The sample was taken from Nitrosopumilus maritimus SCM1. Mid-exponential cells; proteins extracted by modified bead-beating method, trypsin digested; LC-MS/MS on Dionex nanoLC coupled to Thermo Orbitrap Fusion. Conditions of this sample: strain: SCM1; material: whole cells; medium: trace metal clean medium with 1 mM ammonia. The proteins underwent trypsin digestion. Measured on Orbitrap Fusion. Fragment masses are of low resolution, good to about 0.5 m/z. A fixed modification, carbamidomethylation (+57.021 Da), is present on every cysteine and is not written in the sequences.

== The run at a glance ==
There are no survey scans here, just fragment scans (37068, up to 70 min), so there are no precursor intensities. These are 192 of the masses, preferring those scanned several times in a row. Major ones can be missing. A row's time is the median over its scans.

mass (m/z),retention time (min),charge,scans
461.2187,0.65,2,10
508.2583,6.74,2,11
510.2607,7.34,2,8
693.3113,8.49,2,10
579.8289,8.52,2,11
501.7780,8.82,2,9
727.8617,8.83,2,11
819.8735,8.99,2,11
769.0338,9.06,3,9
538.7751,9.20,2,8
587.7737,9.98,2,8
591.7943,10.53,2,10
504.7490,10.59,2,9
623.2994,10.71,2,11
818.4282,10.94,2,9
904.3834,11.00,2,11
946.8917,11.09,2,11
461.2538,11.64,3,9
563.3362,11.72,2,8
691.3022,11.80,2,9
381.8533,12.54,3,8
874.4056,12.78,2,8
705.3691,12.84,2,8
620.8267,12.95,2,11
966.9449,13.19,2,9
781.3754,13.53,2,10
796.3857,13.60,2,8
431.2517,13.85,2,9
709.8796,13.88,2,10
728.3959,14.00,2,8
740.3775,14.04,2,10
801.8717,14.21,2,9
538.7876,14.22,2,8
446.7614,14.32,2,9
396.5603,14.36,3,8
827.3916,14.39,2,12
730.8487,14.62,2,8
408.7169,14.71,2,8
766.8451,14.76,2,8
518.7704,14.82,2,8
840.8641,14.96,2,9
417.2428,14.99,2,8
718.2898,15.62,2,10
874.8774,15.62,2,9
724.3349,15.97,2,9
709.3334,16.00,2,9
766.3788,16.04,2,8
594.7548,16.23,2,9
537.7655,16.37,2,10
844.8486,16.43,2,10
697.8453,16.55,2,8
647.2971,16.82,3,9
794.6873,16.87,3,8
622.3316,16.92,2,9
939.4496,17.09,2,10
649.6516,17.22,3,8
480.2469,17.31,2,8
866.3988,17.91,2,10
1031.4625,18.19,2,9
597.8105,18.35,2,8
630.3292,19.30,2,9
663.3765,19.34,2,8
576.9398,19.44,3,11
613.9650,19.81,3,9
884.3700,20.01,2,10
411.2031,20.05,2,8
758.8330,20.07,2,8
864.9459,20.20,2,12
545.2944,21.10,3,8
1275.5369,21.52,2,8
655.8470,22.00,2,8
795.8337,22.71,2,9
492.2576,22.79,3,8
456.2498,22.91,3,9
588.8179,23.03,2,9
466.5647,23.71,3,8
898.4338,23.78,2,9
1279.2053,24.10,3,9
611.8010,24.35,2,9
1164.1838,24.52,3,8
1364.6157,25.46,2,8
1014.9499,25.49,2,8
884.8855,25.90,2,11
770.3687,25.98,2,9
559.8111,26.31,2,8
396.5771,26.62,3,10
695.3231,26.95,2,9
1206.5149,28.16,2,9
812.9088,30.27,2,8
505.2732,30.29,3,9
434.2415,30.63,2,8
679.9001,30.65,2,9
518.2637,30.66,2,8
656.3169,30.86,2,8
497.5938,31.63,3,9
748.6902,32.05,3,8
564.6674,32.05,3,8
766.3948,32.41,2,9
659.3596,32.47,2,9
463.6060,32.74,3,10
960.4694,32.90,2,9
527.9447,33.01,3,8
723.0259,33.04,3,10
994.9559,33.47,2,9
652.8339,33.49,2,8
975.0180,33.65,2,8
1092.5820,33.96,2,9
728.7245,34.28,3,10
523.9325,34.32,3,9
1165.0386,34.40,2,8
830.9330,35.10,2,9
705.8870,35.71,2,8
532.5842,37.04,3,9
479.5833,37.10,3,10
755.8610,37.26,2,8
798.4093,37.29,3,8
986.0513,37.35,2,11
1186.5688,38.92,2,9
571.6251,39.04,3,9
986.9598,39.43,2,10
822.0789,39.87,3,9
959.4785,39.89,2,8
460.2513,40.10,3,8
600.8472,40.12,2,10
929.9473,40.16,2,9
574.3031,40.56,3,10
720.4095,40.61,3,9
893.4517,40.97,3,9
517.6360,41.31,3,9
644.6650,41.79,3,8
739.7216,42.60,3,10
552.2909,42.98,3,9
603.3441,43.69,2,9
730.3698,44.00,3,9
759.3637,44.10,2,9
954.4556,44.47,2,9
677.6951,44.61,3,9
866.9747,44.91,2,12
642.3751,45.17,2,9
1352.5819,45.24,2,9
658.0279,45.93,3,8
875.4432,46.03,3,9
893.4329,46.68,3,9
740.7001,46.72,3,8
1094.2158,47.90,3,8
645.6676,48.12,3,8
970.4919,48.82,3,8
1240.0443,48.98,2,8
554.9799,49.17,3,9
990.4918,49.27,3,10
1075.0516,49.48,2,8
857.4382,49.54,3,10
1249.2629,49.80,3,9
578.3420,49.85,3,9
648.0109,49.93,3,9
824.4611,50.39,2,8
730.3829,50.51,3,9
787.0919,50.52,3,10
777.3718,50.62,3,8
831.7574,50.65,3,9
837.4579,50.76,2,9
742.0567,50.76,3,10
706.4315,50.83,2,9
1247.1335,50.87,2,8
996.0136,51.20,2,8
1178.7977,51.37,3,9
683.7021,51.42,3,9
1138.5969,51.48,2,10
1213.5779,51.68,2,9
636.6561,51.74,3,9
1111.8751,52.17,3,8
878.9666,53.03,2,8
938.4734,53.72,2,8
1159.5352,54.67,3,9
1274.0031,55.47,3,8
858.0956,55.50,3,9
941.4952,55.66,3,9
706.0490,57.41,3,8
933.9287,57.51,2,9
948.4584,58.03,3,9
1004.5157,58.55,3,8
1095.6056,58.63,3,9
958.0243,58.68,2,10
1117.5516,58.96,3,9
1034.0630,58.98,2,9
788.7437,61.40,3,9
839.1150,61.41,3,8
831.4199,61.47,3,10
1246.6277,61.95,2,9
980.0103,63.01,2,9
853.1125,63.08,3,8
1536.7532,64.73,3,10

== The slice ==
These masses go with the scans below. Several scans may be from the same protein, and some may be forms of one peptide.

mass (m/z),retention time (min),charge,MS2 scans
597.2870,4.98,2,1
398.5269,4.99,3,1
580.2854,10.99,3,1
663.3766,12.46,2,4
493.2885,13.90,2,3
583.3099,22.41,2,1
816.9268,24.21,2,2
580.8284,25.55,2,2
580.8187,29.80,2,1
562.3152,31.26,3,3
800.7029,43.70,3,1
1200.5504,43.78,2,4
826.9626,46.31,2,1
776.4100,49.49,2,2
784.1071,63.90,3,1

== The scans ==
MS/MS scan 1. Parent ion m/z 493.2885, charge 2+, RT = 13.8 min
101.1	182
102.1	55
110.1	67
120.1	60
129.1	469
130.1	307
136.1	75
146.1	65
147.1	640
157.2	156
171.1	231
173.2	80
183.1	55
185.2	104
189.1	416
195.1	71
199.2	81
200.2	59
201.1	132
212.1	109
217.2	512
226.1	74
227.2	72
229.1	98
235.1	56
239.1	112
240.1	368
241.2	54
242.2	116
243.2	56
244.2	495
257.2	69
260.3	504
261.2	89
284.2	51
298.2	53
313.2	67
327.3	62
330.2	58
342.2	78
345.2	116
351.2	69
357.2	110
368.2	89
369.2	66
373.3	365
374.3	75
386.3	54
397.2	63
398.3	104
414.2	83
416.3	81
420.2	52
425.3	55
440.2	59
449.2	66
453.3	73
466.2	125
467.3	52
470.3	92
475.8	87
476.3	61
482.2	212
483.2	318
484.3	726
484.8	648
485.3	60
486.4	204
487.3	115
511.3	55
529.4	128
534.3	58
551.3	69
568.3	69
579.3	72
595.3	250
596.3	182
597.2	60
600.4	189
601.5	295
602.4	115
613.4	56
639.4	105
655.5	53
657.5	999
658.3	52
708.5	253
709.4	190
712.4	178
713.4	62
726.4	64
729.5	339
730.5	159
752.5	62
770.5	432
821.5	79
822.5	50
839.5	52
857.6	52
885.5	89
Best candidate: QQQDILLK [secure, 99%]
Peak assignments: a1 (101.1), y1-18 (129.1), y1 (147.1), a2 (229.1), b2-18 (239.1), b2-17 (240.1), y2-18 (242.2), b2 (257.2), y2 (260.3), a3 (357.2), b3-17 (368.2), y3 (373.3), y3 iso1 (374.3), b4-18 (482.2), b4-17 (483.2), p-18(2+) (484.3), y4 (486.4), b5-18 (595.3), y5 (601.5), y5 iso1 (602.4), b5 (613.4), b6-18 (708.5), b6 (726.4), y6 (729.5), y6 iso1 (730.5), b7-18 (821.5), b7 (839.5), y7 (857.6)

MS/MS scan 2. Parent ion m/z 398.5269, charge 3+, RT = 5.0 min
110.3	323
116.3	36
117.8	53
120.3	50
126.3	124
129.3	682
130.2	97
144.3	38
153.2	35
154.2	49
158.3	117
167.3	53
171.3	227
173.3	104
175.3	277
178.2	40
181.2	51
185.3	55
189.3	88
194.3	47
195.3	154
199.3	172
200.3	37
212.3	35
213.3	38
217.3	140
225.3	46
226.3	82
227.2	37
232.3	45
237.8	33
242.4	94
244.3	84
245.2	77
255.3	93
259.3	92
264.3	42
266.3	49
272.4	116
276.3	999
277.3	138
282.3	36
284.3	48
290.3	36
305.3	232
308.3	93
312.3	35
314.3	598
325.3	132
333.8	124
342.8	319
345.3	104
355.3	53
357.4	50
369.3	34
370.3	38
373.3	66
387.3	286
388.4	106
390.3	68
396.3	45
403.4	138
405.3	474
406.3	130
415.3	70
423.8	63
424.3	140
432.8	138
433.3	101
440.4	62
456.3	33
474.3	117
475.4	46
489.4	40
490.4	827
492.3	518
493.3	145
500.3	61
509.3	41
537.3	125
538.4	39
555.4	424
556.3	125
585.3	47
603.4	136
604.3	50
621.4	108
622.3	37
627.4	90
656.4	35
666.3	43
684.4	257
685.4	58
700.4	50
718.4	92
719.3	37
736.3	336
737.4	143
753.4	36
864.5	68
Best candidate: ESLKDESETR [secure, 99%]
Peak assignments: y1-17 (158.3), y1 (175.3), a2 (189.3), b2-18 (199.3), b2 (217.3), y2-17 (259.3), y2 (276.3), b3-18 (312.3), b6-18(2+) (342.8), y3-18 (387.3), y3-18 iso1 (388.4), y3 (405.3), y3 iso1 (406.3), y7(2+) (432.8), b4-18 (440.4), y4-18 (474.3), y8(2+) (489.4), y4 (492.3), y4 iso1 (493.3), y5 (621.4), y5 iso1 (622.3), y6 (736.3), y6 iso1 (737.4), y7 (864.5)

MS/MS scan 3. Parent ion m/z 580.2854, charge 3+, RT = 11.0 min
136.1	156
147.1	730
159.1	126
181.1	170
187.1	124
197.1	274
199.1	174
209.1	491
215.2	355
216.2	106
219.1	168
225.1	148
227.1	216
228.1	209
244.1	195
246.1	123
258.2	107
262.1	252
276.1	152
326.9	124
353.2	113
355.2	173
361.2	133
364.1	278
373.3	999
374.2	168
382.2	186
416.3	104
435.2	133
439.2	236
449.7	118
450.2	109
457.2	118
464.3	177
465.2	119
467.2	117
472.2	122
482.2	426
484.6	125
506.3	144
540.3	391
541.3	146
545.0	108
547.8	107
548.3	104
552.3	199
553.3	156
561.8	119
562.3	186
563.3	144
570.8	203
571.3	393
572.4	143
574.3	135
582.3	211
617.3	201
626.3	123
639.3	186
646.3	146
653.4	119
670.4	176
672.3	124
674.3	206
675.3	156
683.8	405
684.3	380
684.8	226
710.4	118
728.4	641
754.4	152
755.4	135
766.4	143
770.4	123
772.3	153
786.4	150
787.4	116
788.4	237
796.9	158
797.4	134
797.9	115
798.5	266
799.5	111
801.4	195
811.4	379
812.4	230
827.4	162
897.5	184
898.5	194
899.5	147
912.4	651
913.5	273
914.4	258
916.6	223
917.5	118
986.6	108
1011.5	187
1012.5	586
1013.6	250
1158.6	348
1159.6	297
Best candidate: HASSVVFVTGHEDPEK [secure, 99%]
Peak assignments: y1 (147.1), a2 (181.1), b2 (209.1), y2 (276.1), y3-18 or a4 (355.2), y3 (373.3), y3 iso1 (374.2), b5-18 (464.3), b5 (482.2), y9(2+) (506.3), b11(2+) (561.8), y5 (617.3), b12(2+) (626.3), b13(2+) (683.8), b7-18 (710.4), b7 (728.4), y6 (754.4), b15(2+) (796.9), y15(2+) (801.4), y7 (811.4), y7 iso1 (812.4), b8 (827.4), y8 (912.4), y8 iso1 (913.5), y9 (1011.5), y10 (1158.6), y10 iso1 (1159.6)

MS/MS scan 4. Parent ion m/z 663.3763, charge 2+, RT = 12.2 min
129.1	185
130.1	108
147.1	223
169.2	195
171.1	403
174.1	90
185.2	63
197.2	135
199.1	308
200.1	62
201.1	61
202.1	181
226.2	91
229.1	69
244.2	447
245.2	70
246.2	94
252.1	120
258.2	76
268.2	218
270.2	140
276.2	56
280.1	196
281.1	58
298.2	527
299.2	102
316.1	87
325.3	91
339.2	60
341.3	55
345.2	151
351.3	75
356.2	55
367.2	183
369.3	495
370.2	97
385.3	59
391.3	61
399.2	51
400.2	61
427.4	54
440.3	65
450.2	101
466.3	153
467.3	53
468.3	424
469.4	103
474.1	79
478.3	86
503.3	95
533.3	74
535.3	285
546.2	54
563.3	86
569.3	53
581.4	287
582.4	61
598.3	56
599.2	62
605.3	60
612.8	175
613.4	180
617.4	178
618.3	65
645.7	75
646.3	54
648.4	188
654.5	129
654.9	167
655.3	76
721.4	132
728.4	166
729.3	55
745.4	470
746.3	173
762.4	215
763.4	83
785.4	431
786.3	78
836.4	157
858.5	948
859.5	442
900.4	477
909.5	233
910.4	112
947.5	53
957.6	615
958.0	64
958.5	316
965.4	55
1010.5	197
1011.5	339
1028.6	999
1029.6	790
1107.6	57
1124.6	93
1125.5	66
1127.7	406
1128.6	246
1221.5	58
Best candidate: TPVAVIQNGTTPK [secure, 99%]
Peak assignments: y1-18 (129.1), y1 (147.1), a2 (171.1), b2 (199.1), y2-18 (226.2), y2 (244.2), a3 (270.2), b3-18 (280.1), b3 (298.2), a4 (341.3), y3 (345.2), b4-18 (351.3), b4 (369.3), b4 iso1 (370.2), a5 (440.3), b5-18 (450.2), b5 (468.3), b5 iso1 (469.4), y5 (503.3), b6-18 (563.3), b6 (581.4), b6 iso1 (582.4), y12(2+) (612.8), y6 (617.4), y6 iso1 (618.3), p-18(2+) (654.5), y7-17 (728.4), y7-17 iso1 (729.3), y7 (745.4), y7 iso1 (746.3), y8 (858.5), y8 iso1 (859.5), y9 (957.6), y10 (1028.6), y10 iso1 (1029.6), y11 (1127.7), y11 iso1 (1128.6)

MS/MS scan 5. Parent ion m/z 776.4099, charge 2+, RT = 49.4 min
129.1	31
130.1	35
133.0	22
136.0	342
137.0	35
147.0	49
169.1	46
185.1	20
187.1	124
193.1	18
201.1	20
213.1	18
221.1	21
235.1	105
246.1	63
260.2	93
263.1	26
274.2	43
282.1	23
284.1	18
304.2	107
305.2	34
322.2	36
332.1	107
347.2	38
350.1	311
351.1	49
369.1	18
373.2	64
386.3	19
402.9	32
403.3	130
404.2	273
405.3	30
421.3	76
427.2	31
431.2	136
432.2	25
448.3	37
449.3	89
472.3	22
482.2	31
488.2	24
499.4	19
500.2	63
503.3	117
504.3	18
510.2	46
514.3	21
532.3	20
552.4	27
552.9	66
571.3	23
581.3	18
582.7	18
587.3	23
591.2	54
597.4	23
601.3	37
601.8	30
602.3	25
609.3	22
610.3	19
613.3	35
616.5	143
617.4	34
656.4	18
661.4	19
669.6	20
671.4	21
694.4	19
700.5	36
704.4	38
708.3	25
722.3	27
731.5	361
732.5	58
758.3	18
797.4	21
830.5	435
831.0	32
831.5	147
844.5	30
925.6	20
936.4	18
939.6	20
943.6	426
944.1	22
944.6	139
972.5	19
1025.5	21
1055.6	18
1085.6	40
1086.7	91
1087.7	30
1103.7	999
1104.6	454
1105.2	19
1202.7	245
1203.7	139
Best candidate: EGYVCLVDLVGSLK [secure, 99%]
Peak assignments: y1-18 (129.1), y1-17 (130.1), immonium Y (136.0), y1 (147.0), b2-18 (169.1), b2 (187.1), y2 (260.2), a3 (322.2), b3-18 (332.1), y3 (347.2), b3 (350.1), b3 iso1 (351.1), y4 (404.2), y4 iso1 (405.3), a4 (421.3), b4-18 (431.2), b4 (449.3), y9(2+) (472.3), y5 (503.3), y5 iso1 (504.3), y10(2+) (552.4), b5-18 (591.2), y11(2+) (601.8), b5 (609.3), y6 (616.5), y6 iso1 (617.4), b6-18 (704.4), b6 (722.3), y7 (731.5), y7 iso1 (732.5), y8 (830.5), y9-18 (925.6), b8 (936.4), y9 (943.6), y10-18 (1085.6), y10-17 (1086.7), y10-17 iso1 (1087.7), y10 (1103.7), y10 iso1 (1104.6), y11 (1202.7), y11 iso1 (1203.7)

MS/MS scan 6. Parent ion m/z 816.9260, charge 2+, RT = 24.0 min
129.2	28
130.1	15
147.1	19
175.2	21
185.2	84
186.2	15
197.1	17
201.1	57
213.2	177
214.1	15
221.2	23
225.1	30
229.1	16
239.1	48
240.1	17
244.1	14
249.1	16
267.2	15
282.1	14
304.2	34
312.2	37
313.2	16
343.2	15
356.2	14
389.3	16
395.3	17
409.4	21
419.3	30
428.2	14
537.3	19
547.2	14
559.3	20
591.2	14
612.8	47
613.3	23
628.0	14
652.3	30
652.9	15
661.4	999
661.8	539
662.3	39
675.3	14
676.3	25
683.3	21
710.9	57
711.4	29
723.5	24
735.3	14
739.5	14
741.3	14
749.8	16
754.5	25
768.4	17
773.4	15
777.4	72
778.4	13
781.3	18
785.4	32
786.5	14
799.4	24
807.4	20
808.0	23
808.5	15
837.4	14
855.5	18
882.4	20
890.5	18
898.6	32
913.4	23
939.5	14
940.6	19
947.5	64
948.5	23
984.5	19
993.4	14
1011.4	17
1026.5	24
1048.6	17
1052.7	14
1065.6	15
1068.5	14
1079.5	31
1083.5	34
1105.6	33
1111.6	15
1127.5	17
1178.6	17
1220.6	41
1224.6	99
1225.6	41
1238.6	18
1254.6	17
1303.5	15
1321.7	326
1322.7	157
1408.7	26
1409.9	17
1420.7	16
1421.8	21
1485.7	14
Best candidate: VIVPPTQICSEAYR [secure, 99%]
Peak assignments: y1 (175.2), a2 (185.2), b2 (213.2), b3 (312.2), y10(2+) (612.8), y11-18(2+) (652.3), y11(2+) (661.4), y12(2+) (710.9), y6 (785.4), y6 iso1 (786.5), p-18(2+) (808.0), y7 (898.6), y8 (1026.5), y10 (1224.6), y10 iso1 (1225.6), y11 (1321.7), y11 iso1 (1322.7)

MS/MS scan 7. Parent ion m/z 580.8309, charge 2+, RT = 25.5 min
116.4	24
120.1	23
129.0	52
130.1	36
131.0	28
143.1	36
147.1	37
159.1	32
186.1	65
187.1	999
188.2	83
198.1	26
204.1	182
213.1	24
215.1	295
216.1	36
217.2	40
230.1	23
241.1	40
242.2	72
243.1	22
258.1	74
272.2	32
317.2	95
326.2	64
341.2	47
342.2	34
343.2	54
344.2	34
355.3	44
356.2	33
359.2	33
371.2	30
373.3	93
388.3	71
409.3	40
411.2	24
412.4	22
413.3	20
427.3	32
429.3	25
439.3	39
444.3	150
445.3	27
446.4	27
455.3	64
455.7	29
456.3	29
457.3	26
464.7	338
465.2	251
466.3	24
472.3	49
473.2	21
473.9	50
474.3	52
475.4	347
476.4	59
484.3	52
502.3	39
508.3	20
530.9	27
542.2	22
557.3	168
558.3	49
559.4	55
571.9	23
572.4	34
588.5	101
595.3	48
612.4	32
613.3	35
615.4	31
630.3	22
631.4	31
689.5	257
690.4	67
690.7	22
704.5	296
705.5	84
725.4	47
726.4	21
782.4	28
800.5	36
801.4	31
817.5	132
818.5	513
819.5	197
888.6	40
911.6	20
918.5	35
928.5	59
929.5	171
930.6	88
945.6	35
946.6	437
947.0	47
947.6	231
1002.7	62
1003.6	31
Best candidate: TLQETISAIGK [secure, 99%]
Peak assignments: y1 (147.1), y2-18 (186.1), a2 (187.1), y2 (204.1), b2 (215.1), y3 (317.2), b3-17 (326.2), b3 (343.2), y4 (388.3), a4 (444.3), b4-17 (455.3), y9-18(2+) (464.7), b4 (472.3), y5 (475.4), y5 iso1 (476.4), y6 (588.5), y7 (689.5), y7 iso1 (690.4), y8-18 (800.5), y8 (818.5), y8 iso1 (819.5), y9-18 (928.5), y9-17 or a9 (929.5), y9 (946.6)

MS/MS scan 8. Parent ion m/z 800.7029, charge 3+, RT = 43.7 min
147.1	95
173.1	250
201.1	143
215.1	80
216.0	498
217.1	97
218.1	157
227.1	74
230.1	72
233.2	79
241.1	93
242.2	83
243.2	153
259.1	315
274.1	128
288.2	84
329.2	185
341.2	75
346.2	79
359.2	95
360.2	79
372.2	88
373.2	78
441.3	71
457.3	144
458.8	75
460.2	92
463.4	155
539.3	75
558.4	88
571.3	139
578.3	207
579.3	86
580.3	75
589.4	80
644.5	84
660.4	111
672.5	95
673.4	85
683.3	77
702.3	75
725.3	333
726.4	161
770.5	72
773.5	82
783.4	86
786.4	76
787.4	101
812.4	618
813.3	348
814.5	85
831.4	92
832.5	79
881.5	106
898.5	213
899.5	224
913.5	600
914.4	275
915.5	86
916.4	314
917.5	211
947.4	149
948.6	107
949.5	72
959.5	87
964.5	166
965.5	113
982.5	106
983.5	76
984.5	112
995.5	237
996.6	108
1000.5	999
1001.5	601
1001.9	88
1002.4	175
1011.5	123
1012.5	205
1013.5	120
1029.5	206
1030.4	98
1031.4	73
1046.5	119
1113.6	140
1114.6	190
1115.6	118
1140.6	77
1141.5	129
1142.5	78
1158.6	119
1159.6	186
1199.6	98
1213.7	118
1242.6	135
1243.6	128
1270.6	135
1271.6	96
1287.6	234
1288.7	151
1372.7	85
Best candidate: TNIQTNDEIEELSTSFDNMAK [secure, 99%]
Peak assignments: y1 (147.1), y2-17 (201.1), b2 (216.0), y2 (218.1), b3 (329.2), b4 (457.3), b8(2+) (458.8), y4 (463.4), b5 (558.4), y5 (578.3), y5 iso1 (579.3), b11(2+) (644.5), y6 (725.3), y6 iso1 (726.4), b7-17 (770.5), b7 (787.4), y7 (812.4), y7 iso1 (813.3), y8 (913.5), y8 iso1 (914.4), b8 (916.4), b8 iso1 (917.5), y9-18 (982.5), y9 (1000.5), y9 iso1 (1001.5), b9-18 (1011.5), b9-17 (1012.5), b9-17 iso1 (1013.5), b9 (1029.5), b9 iso1 (1030.4), y10 (1113.6), b10-18 (1140.6), b10 (1158.6), y11 (1242.6), y11 iso1 (1243.6), b11 (1287.6), b11 iso1 (1288.7)

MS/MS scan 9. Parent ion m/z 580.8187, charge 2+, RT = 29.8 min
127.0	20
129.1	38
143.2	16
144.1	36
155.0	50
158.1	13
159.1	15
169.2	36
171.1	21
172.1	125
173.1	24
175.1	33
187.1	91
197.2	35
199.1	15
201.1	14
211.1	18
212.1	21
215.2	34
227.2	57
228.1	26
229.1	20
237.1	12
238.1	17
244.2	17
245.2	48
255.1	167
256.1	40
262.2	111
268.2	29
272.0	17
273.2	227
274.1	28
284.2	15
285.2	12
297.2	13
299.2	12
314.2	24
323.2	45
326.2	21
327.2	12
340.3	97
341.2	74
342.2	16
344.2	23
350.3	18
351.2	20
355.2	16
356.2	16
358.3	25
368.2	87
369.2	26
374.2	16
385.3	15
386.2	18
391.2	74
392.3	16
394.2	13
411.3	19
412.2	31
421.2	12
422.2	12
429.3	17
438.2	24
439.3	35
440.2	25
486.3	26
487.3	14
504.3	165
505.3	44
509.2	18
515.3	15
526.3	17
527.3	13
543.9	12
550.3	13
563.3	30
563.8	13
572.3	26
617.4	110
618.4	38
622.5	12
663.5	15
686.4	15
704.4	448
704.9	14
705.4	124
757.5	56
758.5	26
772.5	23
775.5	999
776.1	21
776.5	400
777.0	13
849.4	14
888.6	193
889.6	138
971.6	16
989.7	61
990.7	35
Best candidate: GNTIASIIESR [secure, 99%]
Peak assignments: a2 (144.1), b2-17 (155.0), b2 (172.1), y1 (175.1), b3-18 (255.1), y2 (262.2), b3 (273.2), a4 (358.3), b4-18 (368.2), y3 (391.2), y3 iso1 (392.3), b5-18 (439.3), y4 (504.3), y4 iso1 (505.3), y5 (617.4), y5 iso1 (618.4), y6 (704.4), y7-18 (757.5), y7 (775.5), y8 (888.6), y8 iso1 (889.6), y9 (989.7), y9 iso1 (990.7)

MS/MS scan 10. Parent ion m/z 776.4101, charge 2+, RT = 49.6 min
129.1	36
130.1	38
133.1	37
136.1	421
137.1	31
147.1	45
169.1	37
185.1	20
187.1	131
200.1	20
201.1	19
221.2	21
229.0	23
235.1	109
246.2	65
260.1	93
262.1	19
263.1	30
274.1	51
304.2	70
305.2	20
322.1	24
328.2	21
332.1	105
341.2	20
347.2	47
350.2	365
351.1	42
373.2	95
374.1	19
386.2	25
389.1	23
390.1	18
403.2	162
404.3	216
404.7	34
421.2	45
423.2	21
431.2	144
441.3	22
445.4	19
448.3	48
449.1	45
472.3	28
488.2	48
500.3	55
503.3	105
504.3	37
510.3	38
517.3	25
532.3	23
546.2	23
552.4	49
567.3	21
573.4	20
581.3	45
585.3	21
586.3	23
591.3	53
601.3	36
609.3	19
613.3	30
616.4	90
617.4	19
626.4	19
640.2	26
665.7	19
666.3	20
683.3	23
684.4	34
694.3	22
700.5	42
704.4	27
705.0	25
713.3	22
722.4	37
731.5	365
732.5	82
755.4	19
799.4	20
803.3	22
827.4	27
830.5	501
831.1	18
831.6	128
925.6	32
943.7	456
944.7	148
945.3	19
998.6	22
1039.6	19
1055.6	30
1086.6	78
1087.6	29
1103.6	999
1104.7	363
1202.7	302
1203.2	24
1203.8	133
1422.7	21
The same precursor as scan 5 and at about the same time. Shared peaks include that scan's y6, y7, y8, y9, y9(2+), y10, y10(2+) and y11.
Best candidate: EGYVCLVDLVGSLK [secure, 99%]
Peak assignments: y1-18 (129.1), y1-17 (130.1), immonium Y (136.1), y1 (147.1), b2-18 (169.1), b2 (187.1), y2 (260.1), a3 (322.1), b3-18 (332.1), y3 (347.2), b3 (350.2), b3 iso1 (351.1), y4-18 (386.2), y4 (404.3), a4 (421.2), b4-18 (431.2), y9(2+) (472.3), y5 (503.3), y5 iso1 (504.3), y10(2+) (552.4), a5 (581.3), b5-18 (591.3), b5 (609.3), y6 (616.4), y6 iso1 (617.4), a6 (694.3), b6-18 (704.4), y7-18 (713.3), b6 (722.4), y7 (731.5), y7 iso1 (732.5), y8 (830.5), y9-18 (925.6), y9 (943.7), y9 iso1 (944.7), y10-17 (1086.6), y10-17 iso1 (1087.6), y10 (1103.6), y10 iso1 (1104.7), y11 (1202.7), y13 (1422.7)

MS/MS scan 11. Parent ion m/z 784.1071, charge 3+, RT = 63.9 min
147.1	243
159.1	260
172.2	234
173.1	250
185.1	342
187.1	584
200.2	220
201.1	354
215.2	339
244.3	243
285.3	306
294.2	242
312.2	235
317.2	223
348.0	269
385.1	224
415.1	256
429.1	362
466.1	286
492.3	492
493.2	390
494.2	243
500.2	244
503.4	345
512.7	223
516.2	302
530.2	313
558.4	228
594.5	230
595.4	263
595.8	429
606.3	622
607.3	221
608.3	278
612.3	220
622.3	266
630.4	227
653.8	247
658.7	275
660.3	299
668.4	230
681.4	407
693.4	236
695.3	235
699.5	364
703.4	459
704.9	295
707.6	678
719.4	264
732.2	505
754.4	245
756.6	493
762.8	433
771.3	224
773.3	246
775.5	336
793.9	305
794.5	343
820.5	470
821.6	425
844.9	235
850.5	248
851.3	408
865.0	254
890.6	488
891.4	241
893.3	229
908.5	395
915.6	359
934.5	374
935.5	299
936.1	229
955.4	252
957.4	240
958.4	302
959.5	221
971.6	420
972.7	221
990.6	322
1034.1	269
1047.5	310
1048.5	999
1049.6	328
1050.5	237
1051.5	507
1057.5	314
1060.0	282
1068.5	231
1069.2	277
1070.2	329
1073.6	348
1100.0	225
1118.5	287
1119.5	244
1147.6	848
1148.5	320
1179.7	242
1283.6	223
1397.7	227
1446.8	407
Best candidate: ITPPANIIIGNVVDLSETIGWK [secure, 99%]
Peak assignments: y1 (147.1), immonium W (159.1), a2 (187.1), b2 (215.2), b3 (312.2), y4 (503.4), b6 (594.5), b7 (707.6), b8 or y7 (820.5), b17-18(2+) (865.0), b9-18 or b18-18(2+) (915.6), y17(2+) (936.1), y18(2+) (971.6), b10 (990.6), y9 (1048.5), y9 iso1 (1049.6), y20(2+) (1068.5), y10 (1147.6), y10 iso1 (1148.5)

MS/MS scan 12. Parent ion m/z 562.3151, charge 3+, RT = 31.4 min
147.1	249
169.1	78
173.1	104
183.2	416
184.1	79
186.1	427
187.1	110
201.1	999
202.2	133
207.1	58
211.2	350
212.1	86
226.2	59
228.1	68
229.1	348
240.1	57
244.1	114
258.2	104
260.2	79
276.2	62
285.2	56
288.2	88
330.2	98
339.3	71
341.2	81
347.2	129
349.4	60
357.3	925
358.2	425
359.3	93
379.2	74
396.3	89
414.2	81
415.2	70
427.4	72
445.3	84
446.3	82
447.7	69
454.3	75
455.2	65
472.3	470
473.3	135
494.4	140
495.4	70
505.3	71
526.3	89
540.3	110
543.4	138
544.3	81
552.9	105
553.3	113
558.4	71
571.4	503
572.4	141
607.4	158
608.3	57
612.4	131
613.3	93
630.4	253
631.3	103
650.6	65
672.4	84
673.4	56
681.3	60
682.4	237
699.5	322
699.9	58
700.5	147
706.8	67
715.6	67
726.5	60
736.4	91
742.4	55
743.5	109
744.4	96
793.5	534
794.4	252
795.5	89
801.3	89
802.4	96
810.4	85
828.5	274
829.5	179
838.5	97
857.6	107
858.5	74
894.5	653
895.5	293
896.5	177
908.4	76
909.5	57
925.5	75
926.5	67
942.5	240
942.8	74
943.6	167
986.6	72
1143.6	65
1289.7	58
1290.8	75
Best candidate: GKPIFSLNEQVDPLK [secure, 99%]
Peak assignments: y1 (147.1), b2-17 (169.1), b2 (186.1), y2 (260.2), y3-18 (339.3), y3 (357.3), b4-17 (379.2), b4 (396.3), y4-18 (454.3), y4 (472.3), y4 iso1 (473.3), b5-17 (526.3), b5 or y14(3+) (543.4), y5-18 (553.3), y5 (571.4), y5 iso1 (572.4), b11(2+) (607.4), b6-18 (612.4), b6 (630.4), b6 iso1 (631.3), y6-18 (681.3), y6-17 (682.4), y6 (699.5), b7-17 (726.5), b7 (743.5), y7-18 (810.4), y7 (828.5), y7 iso1 (829.5), b8 (857.6), b8 iso1 (858.5), y8 (942.5), b9 (986.6), y11 (1289.7)

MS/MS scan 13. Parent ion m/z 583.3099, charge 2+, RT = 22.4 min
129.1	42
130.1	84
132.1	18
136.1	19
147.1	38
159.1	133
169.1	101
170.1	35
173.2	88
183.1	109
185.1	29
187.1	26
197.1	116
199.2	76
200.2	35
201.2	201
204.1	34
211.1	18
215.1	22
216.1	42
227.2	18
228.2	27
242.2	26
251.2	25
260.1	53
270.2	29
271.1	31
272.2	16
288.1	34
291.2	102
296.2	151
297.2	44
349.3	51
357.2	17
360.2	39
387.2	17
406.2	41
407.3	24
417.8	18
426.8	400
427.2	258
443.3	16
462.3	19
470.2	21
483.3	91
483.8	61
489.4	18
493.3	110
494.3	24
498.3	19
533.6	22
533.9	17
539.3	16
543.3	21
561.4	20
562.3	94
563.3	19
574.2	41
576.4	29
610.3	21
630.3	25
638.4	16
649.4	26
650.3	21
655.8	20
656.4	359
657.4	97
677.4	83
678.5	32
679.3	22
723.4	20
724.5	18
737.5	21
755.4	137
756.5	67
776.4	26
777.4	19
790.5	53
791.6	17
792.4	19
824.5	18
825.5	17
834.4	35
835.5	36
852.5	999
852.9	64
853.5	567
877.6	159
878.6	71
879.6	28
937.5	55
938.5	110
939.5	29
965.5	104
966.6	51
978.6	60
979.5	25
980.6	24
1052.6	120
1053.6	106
Best candidate: ISLPVYSDSGK [secure, 99%]
Peak assignments: y1-17 (130.1), immonium Y (136.1), y1 (147.1), a2 (173.2), b2-18 (183.1), y2-17 (187.1), b2 (201.2), y2 (204.1), y3 (291.2), b3-18 (296.2), y4 (406.2), y8(2+) (426.8), y9(2+) (483.3), y5 (493.3), y5 iso1 (494.3), y6 (656.4), y6 iso1 (657.4), y7 (755.4), y7 iso1 (756.5), y8-18 (834.4), y8 (852.5), y9 (965.5), y9 iso1 (966.6), y10 (1052.6)

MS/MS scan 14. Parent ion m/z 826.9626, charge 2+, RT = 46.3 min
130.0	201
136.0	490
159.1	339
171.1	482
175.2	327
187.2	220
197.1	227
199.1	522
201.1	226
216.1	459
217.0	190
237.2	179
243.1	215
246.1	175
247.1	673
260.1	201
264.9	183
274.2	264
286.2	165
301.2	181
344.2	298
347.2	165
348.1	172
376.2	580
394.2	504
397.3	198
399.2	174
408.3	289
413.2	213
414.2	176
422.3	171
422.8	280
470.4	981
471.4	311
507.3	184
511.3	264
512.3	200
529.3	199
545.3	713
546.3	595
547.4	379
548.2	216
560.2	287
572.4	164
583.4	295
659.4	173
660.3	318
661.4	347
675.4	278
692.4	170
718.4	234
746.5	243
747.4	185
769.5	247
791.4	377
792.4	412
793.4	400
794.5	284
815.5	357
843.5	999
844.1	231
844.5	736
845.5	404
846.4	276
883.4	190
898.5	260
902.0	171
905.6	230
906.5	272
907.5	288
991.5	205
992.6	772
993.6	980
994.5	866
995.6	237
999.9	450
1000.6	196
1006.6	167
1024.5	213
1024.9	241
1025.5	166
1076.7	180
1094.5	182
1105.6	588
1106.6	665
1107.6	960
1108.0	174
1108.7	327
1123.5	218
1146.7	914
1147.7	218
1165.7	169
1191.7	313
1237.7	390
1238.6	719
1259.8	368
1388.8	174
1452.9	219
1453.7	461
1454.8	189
Best candidate: YTEIFTESVLPIIK [secure, 99%]
Peak assignments: a2 (237.2), b2-18 (247.1), y2 (260.1), b2 (264.9), b3-18 (376.2), b3 (394.2), y4 (470.4), y4 iso1 (471.4), b4 (507.3), y5 (583.4), y7 (769.5), y8 (898.5), y9 (999.9), y10 (1146.7), y10 iso1 (1147.7), b10-18 (1165.7), y11 (1259.8), y12 (1388.8)

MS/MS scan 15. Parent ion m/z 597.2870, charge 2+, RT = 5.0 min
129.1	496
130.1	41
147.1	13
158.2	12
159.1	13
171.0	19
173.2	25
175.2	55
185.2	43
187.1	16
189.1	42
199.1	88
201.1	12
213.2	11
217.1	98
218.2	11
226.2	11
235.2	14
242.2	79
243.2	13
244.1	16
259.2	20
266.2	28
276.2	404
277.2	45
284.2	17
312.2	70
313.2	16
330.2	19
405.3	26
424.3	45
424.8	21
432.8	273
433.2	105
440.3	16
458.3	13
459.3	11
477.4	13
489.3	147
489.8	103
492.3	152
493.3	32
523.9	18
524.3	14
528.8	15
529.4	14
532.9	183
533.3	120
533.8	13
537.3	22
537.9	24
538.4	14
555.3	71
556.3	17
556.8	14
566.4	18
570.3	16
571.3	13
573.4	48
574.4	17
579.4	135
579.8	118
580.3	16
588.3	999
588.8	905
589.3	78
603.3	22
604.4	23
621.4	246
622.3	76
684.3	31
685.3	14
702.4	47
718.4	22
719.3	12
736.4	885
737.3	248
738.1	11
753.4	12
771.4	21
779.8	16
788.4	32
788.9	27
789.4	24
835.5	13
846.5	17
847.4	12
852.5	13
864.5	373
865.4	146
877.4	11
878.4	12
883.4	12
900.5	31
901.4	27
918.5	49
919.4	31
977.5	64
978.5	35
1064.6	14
Same neutral mass as scan 2, in a different charge state and at about the same time. Shared peaks include scan 2's y2, y3, y4, y5, y6, y7, y7(2+) and y8(2+).
Best candidate: ESLKDESETR [secure, 99%]
Peak assignments: y1 (175.2), a2 (189.1), b2-18 (199.1), b2 (217.1), y2 (276.2), b3-18 (312.2), y3 (405.3), y7(2+) (432.8), y8(2+) (489.3), y4 (492.3), y4 iso1 (493.3), y9(2+) (532.9), b5-18 (555.3), b5 (573.4), b5 iso1 (574.4), p-18(2+) (588.3), y5-18 (603.3), y5-17 (604.4), y5 (621.4), y5 iso1 (622.3), b6-18 (684.3), b6 (702.4), y6-18 (718.4), y6 (736.4), y6 iso1 (737.3), b7-18 (771.4), b7 (789.4), y7 (864.5), y7 iso1 (865.4), b8-18 (900.5), b8 (918.5), b8 iso1 (919.4), y8 (977.5), y8 iso1 (978.5)

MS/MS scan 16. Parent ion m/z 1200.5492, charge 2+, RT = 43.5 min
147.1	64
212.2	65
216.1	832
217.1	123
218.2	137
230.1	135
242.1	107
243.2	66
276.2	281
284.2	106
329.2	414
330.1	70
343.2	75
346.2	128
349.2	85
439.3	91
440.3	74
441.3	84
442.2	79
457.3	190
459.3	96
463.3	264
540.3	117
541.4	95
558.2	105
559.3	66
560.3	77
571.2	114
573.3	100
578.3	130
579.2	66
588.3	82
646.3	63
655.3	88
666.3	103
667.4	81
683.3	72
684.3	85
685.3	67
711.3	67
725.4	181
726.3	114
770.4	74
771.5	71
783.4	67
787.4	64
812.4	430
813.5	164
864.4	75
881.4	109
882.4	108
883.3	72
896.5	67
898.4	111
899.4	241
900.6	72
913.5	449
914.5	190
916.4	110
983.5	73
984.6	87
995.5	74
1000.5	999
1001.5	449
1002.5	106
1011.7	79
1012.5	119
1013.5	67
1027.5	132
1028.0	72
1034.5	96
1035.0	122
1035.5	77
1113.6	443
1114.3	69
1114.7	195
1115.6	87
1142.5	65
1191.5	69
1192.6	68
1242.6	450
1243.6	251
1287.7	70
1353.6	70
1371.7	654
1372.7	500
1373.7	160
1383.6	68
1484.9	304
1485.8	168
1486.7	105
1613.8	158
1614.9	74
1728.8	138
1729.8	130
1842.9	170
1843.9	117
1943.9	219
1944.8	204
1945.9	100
Same neutral mass as scan 8, in a different charge state and at about the same time. Shared peaks include scan 8's y4, y5, y6, y7, y8, y9, y10 and y11.
Best candidate: TNIQTNDEIEELSTSFDNMAK [secure, 99%]
Peak assignments: y1 (147.1), b2 (216.1), y2 (218.2), b3 (329.2), y3 (349.2), b4-18 (439.3), b4 (457.3), y4 (463.3), b5-18 (540.3), b5 (558.2), y5-18 (560.3), y5 (578.3), y5 iso1 (579.2), b6-17 (655.3), y6 (725.4), b7-17 (770.4), b7 (787.4), y7 (812.4), y7 iso1 (813.5), y8-17 (896.5), b8-18 (898.4), b8-17 (899.4), b8-17 iso1 (900.6), y8 (913.5), y8 iso1 (914.5), b8 (916.4), y9-17 (983.5), y9 (1000.5), y9 iso1 (1001.5), b9-18 (1011.7), b9-17 (1012.5), b9-17 iso1 (1013.5), y18-18(2+) (1027.5), y10 (1113.6), p-18(2+) (1191.5), y11 (1242.6), y11 iso1 (1243.6), b11 (1287.7), y12-18 (1353.6), y12 (1371.7), y12 iso1 (1372.7), b12-17 (1383.6), y13 (1484.9), y13 iso1 (1485.8), y14 (1613.8), y14 iso1 (1614.9), y15 (1728.8), y15 iso1 (1729.8), y16 (1842.9), y16 iso1 (1843.9), y17 (1943.9), y17 iso1 (1944.8)

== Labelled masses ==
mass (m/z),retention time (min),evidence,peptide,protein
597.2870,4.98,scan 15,ESLKDESETR,histidine kinase (A9A2K6)
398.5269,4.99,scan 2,ESLKDESETR,histidine kinase (A9A2K6)
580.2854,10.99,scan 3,HASSVVFVTGHEDPEK,uroporphyrinogen-III C-methyltransferase (A9A1A2)
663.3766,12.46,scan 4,TPVAVIQNGTTPK,uroporphyrinogen-III C-methyltransferase (A9A1A2)
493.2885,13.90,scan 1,QQQDILLK,histidine kinase (A9A2K6)
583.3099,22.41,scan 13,ISLPVYSDSGK,histidine kinase (A9A2K6)
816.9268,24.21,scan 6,VIVPPTQICSEAYR,"Transcriptional regulator, TrmB (A9A4K9)"
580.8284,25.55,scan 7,TLQETISAIGK,histidine kinase (A9A2K6)
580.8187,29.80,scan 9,GNTIASIIESR,histidine kinase (A9A2K6)
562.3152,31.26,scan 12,GKPIFSLNEQVDPLK,histidine kinase (A9A2K6)
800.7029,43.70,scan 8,TNIQTNDEIEELSTSFDNMAK,histidine kinase (A9A2K6)
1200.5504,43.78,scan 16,TNIQTNDEIEELSTSFDNMAK,histidine kinase (A9A2K6)
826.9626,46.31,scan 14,YTEIFTESVLPIIK,histidine kinase (A9A2K6)
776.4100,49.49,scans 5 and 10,EGYVCLVDLVGSLK,histidine kinase (A9A2K6)
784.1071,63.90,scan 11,ITPPANIIIGNVVDLSETIGWK,uroporphyrinogen-III C-methyltransferase (A9A1A2)

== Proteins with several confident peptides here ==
- Scans 1, 2, 5, 7, 8, 9, 10, 12, 13, 14, 15 and 16: 9 peptides of histidine kinase (Nmar_1349, A9A2K6). These scans cover residues 44-64, 130-144, 171-181, 343-374, 381-388, 395-408 and 421-434 of its 574 residues.
- Scans 3, 4 and 11: 3 peptides of uroporphyrinogen-III C-methyltransferase (Nmar_0492, A9A1A2). These scans cover residues 136-151, 193-205 and 225-246 of its 246 residues.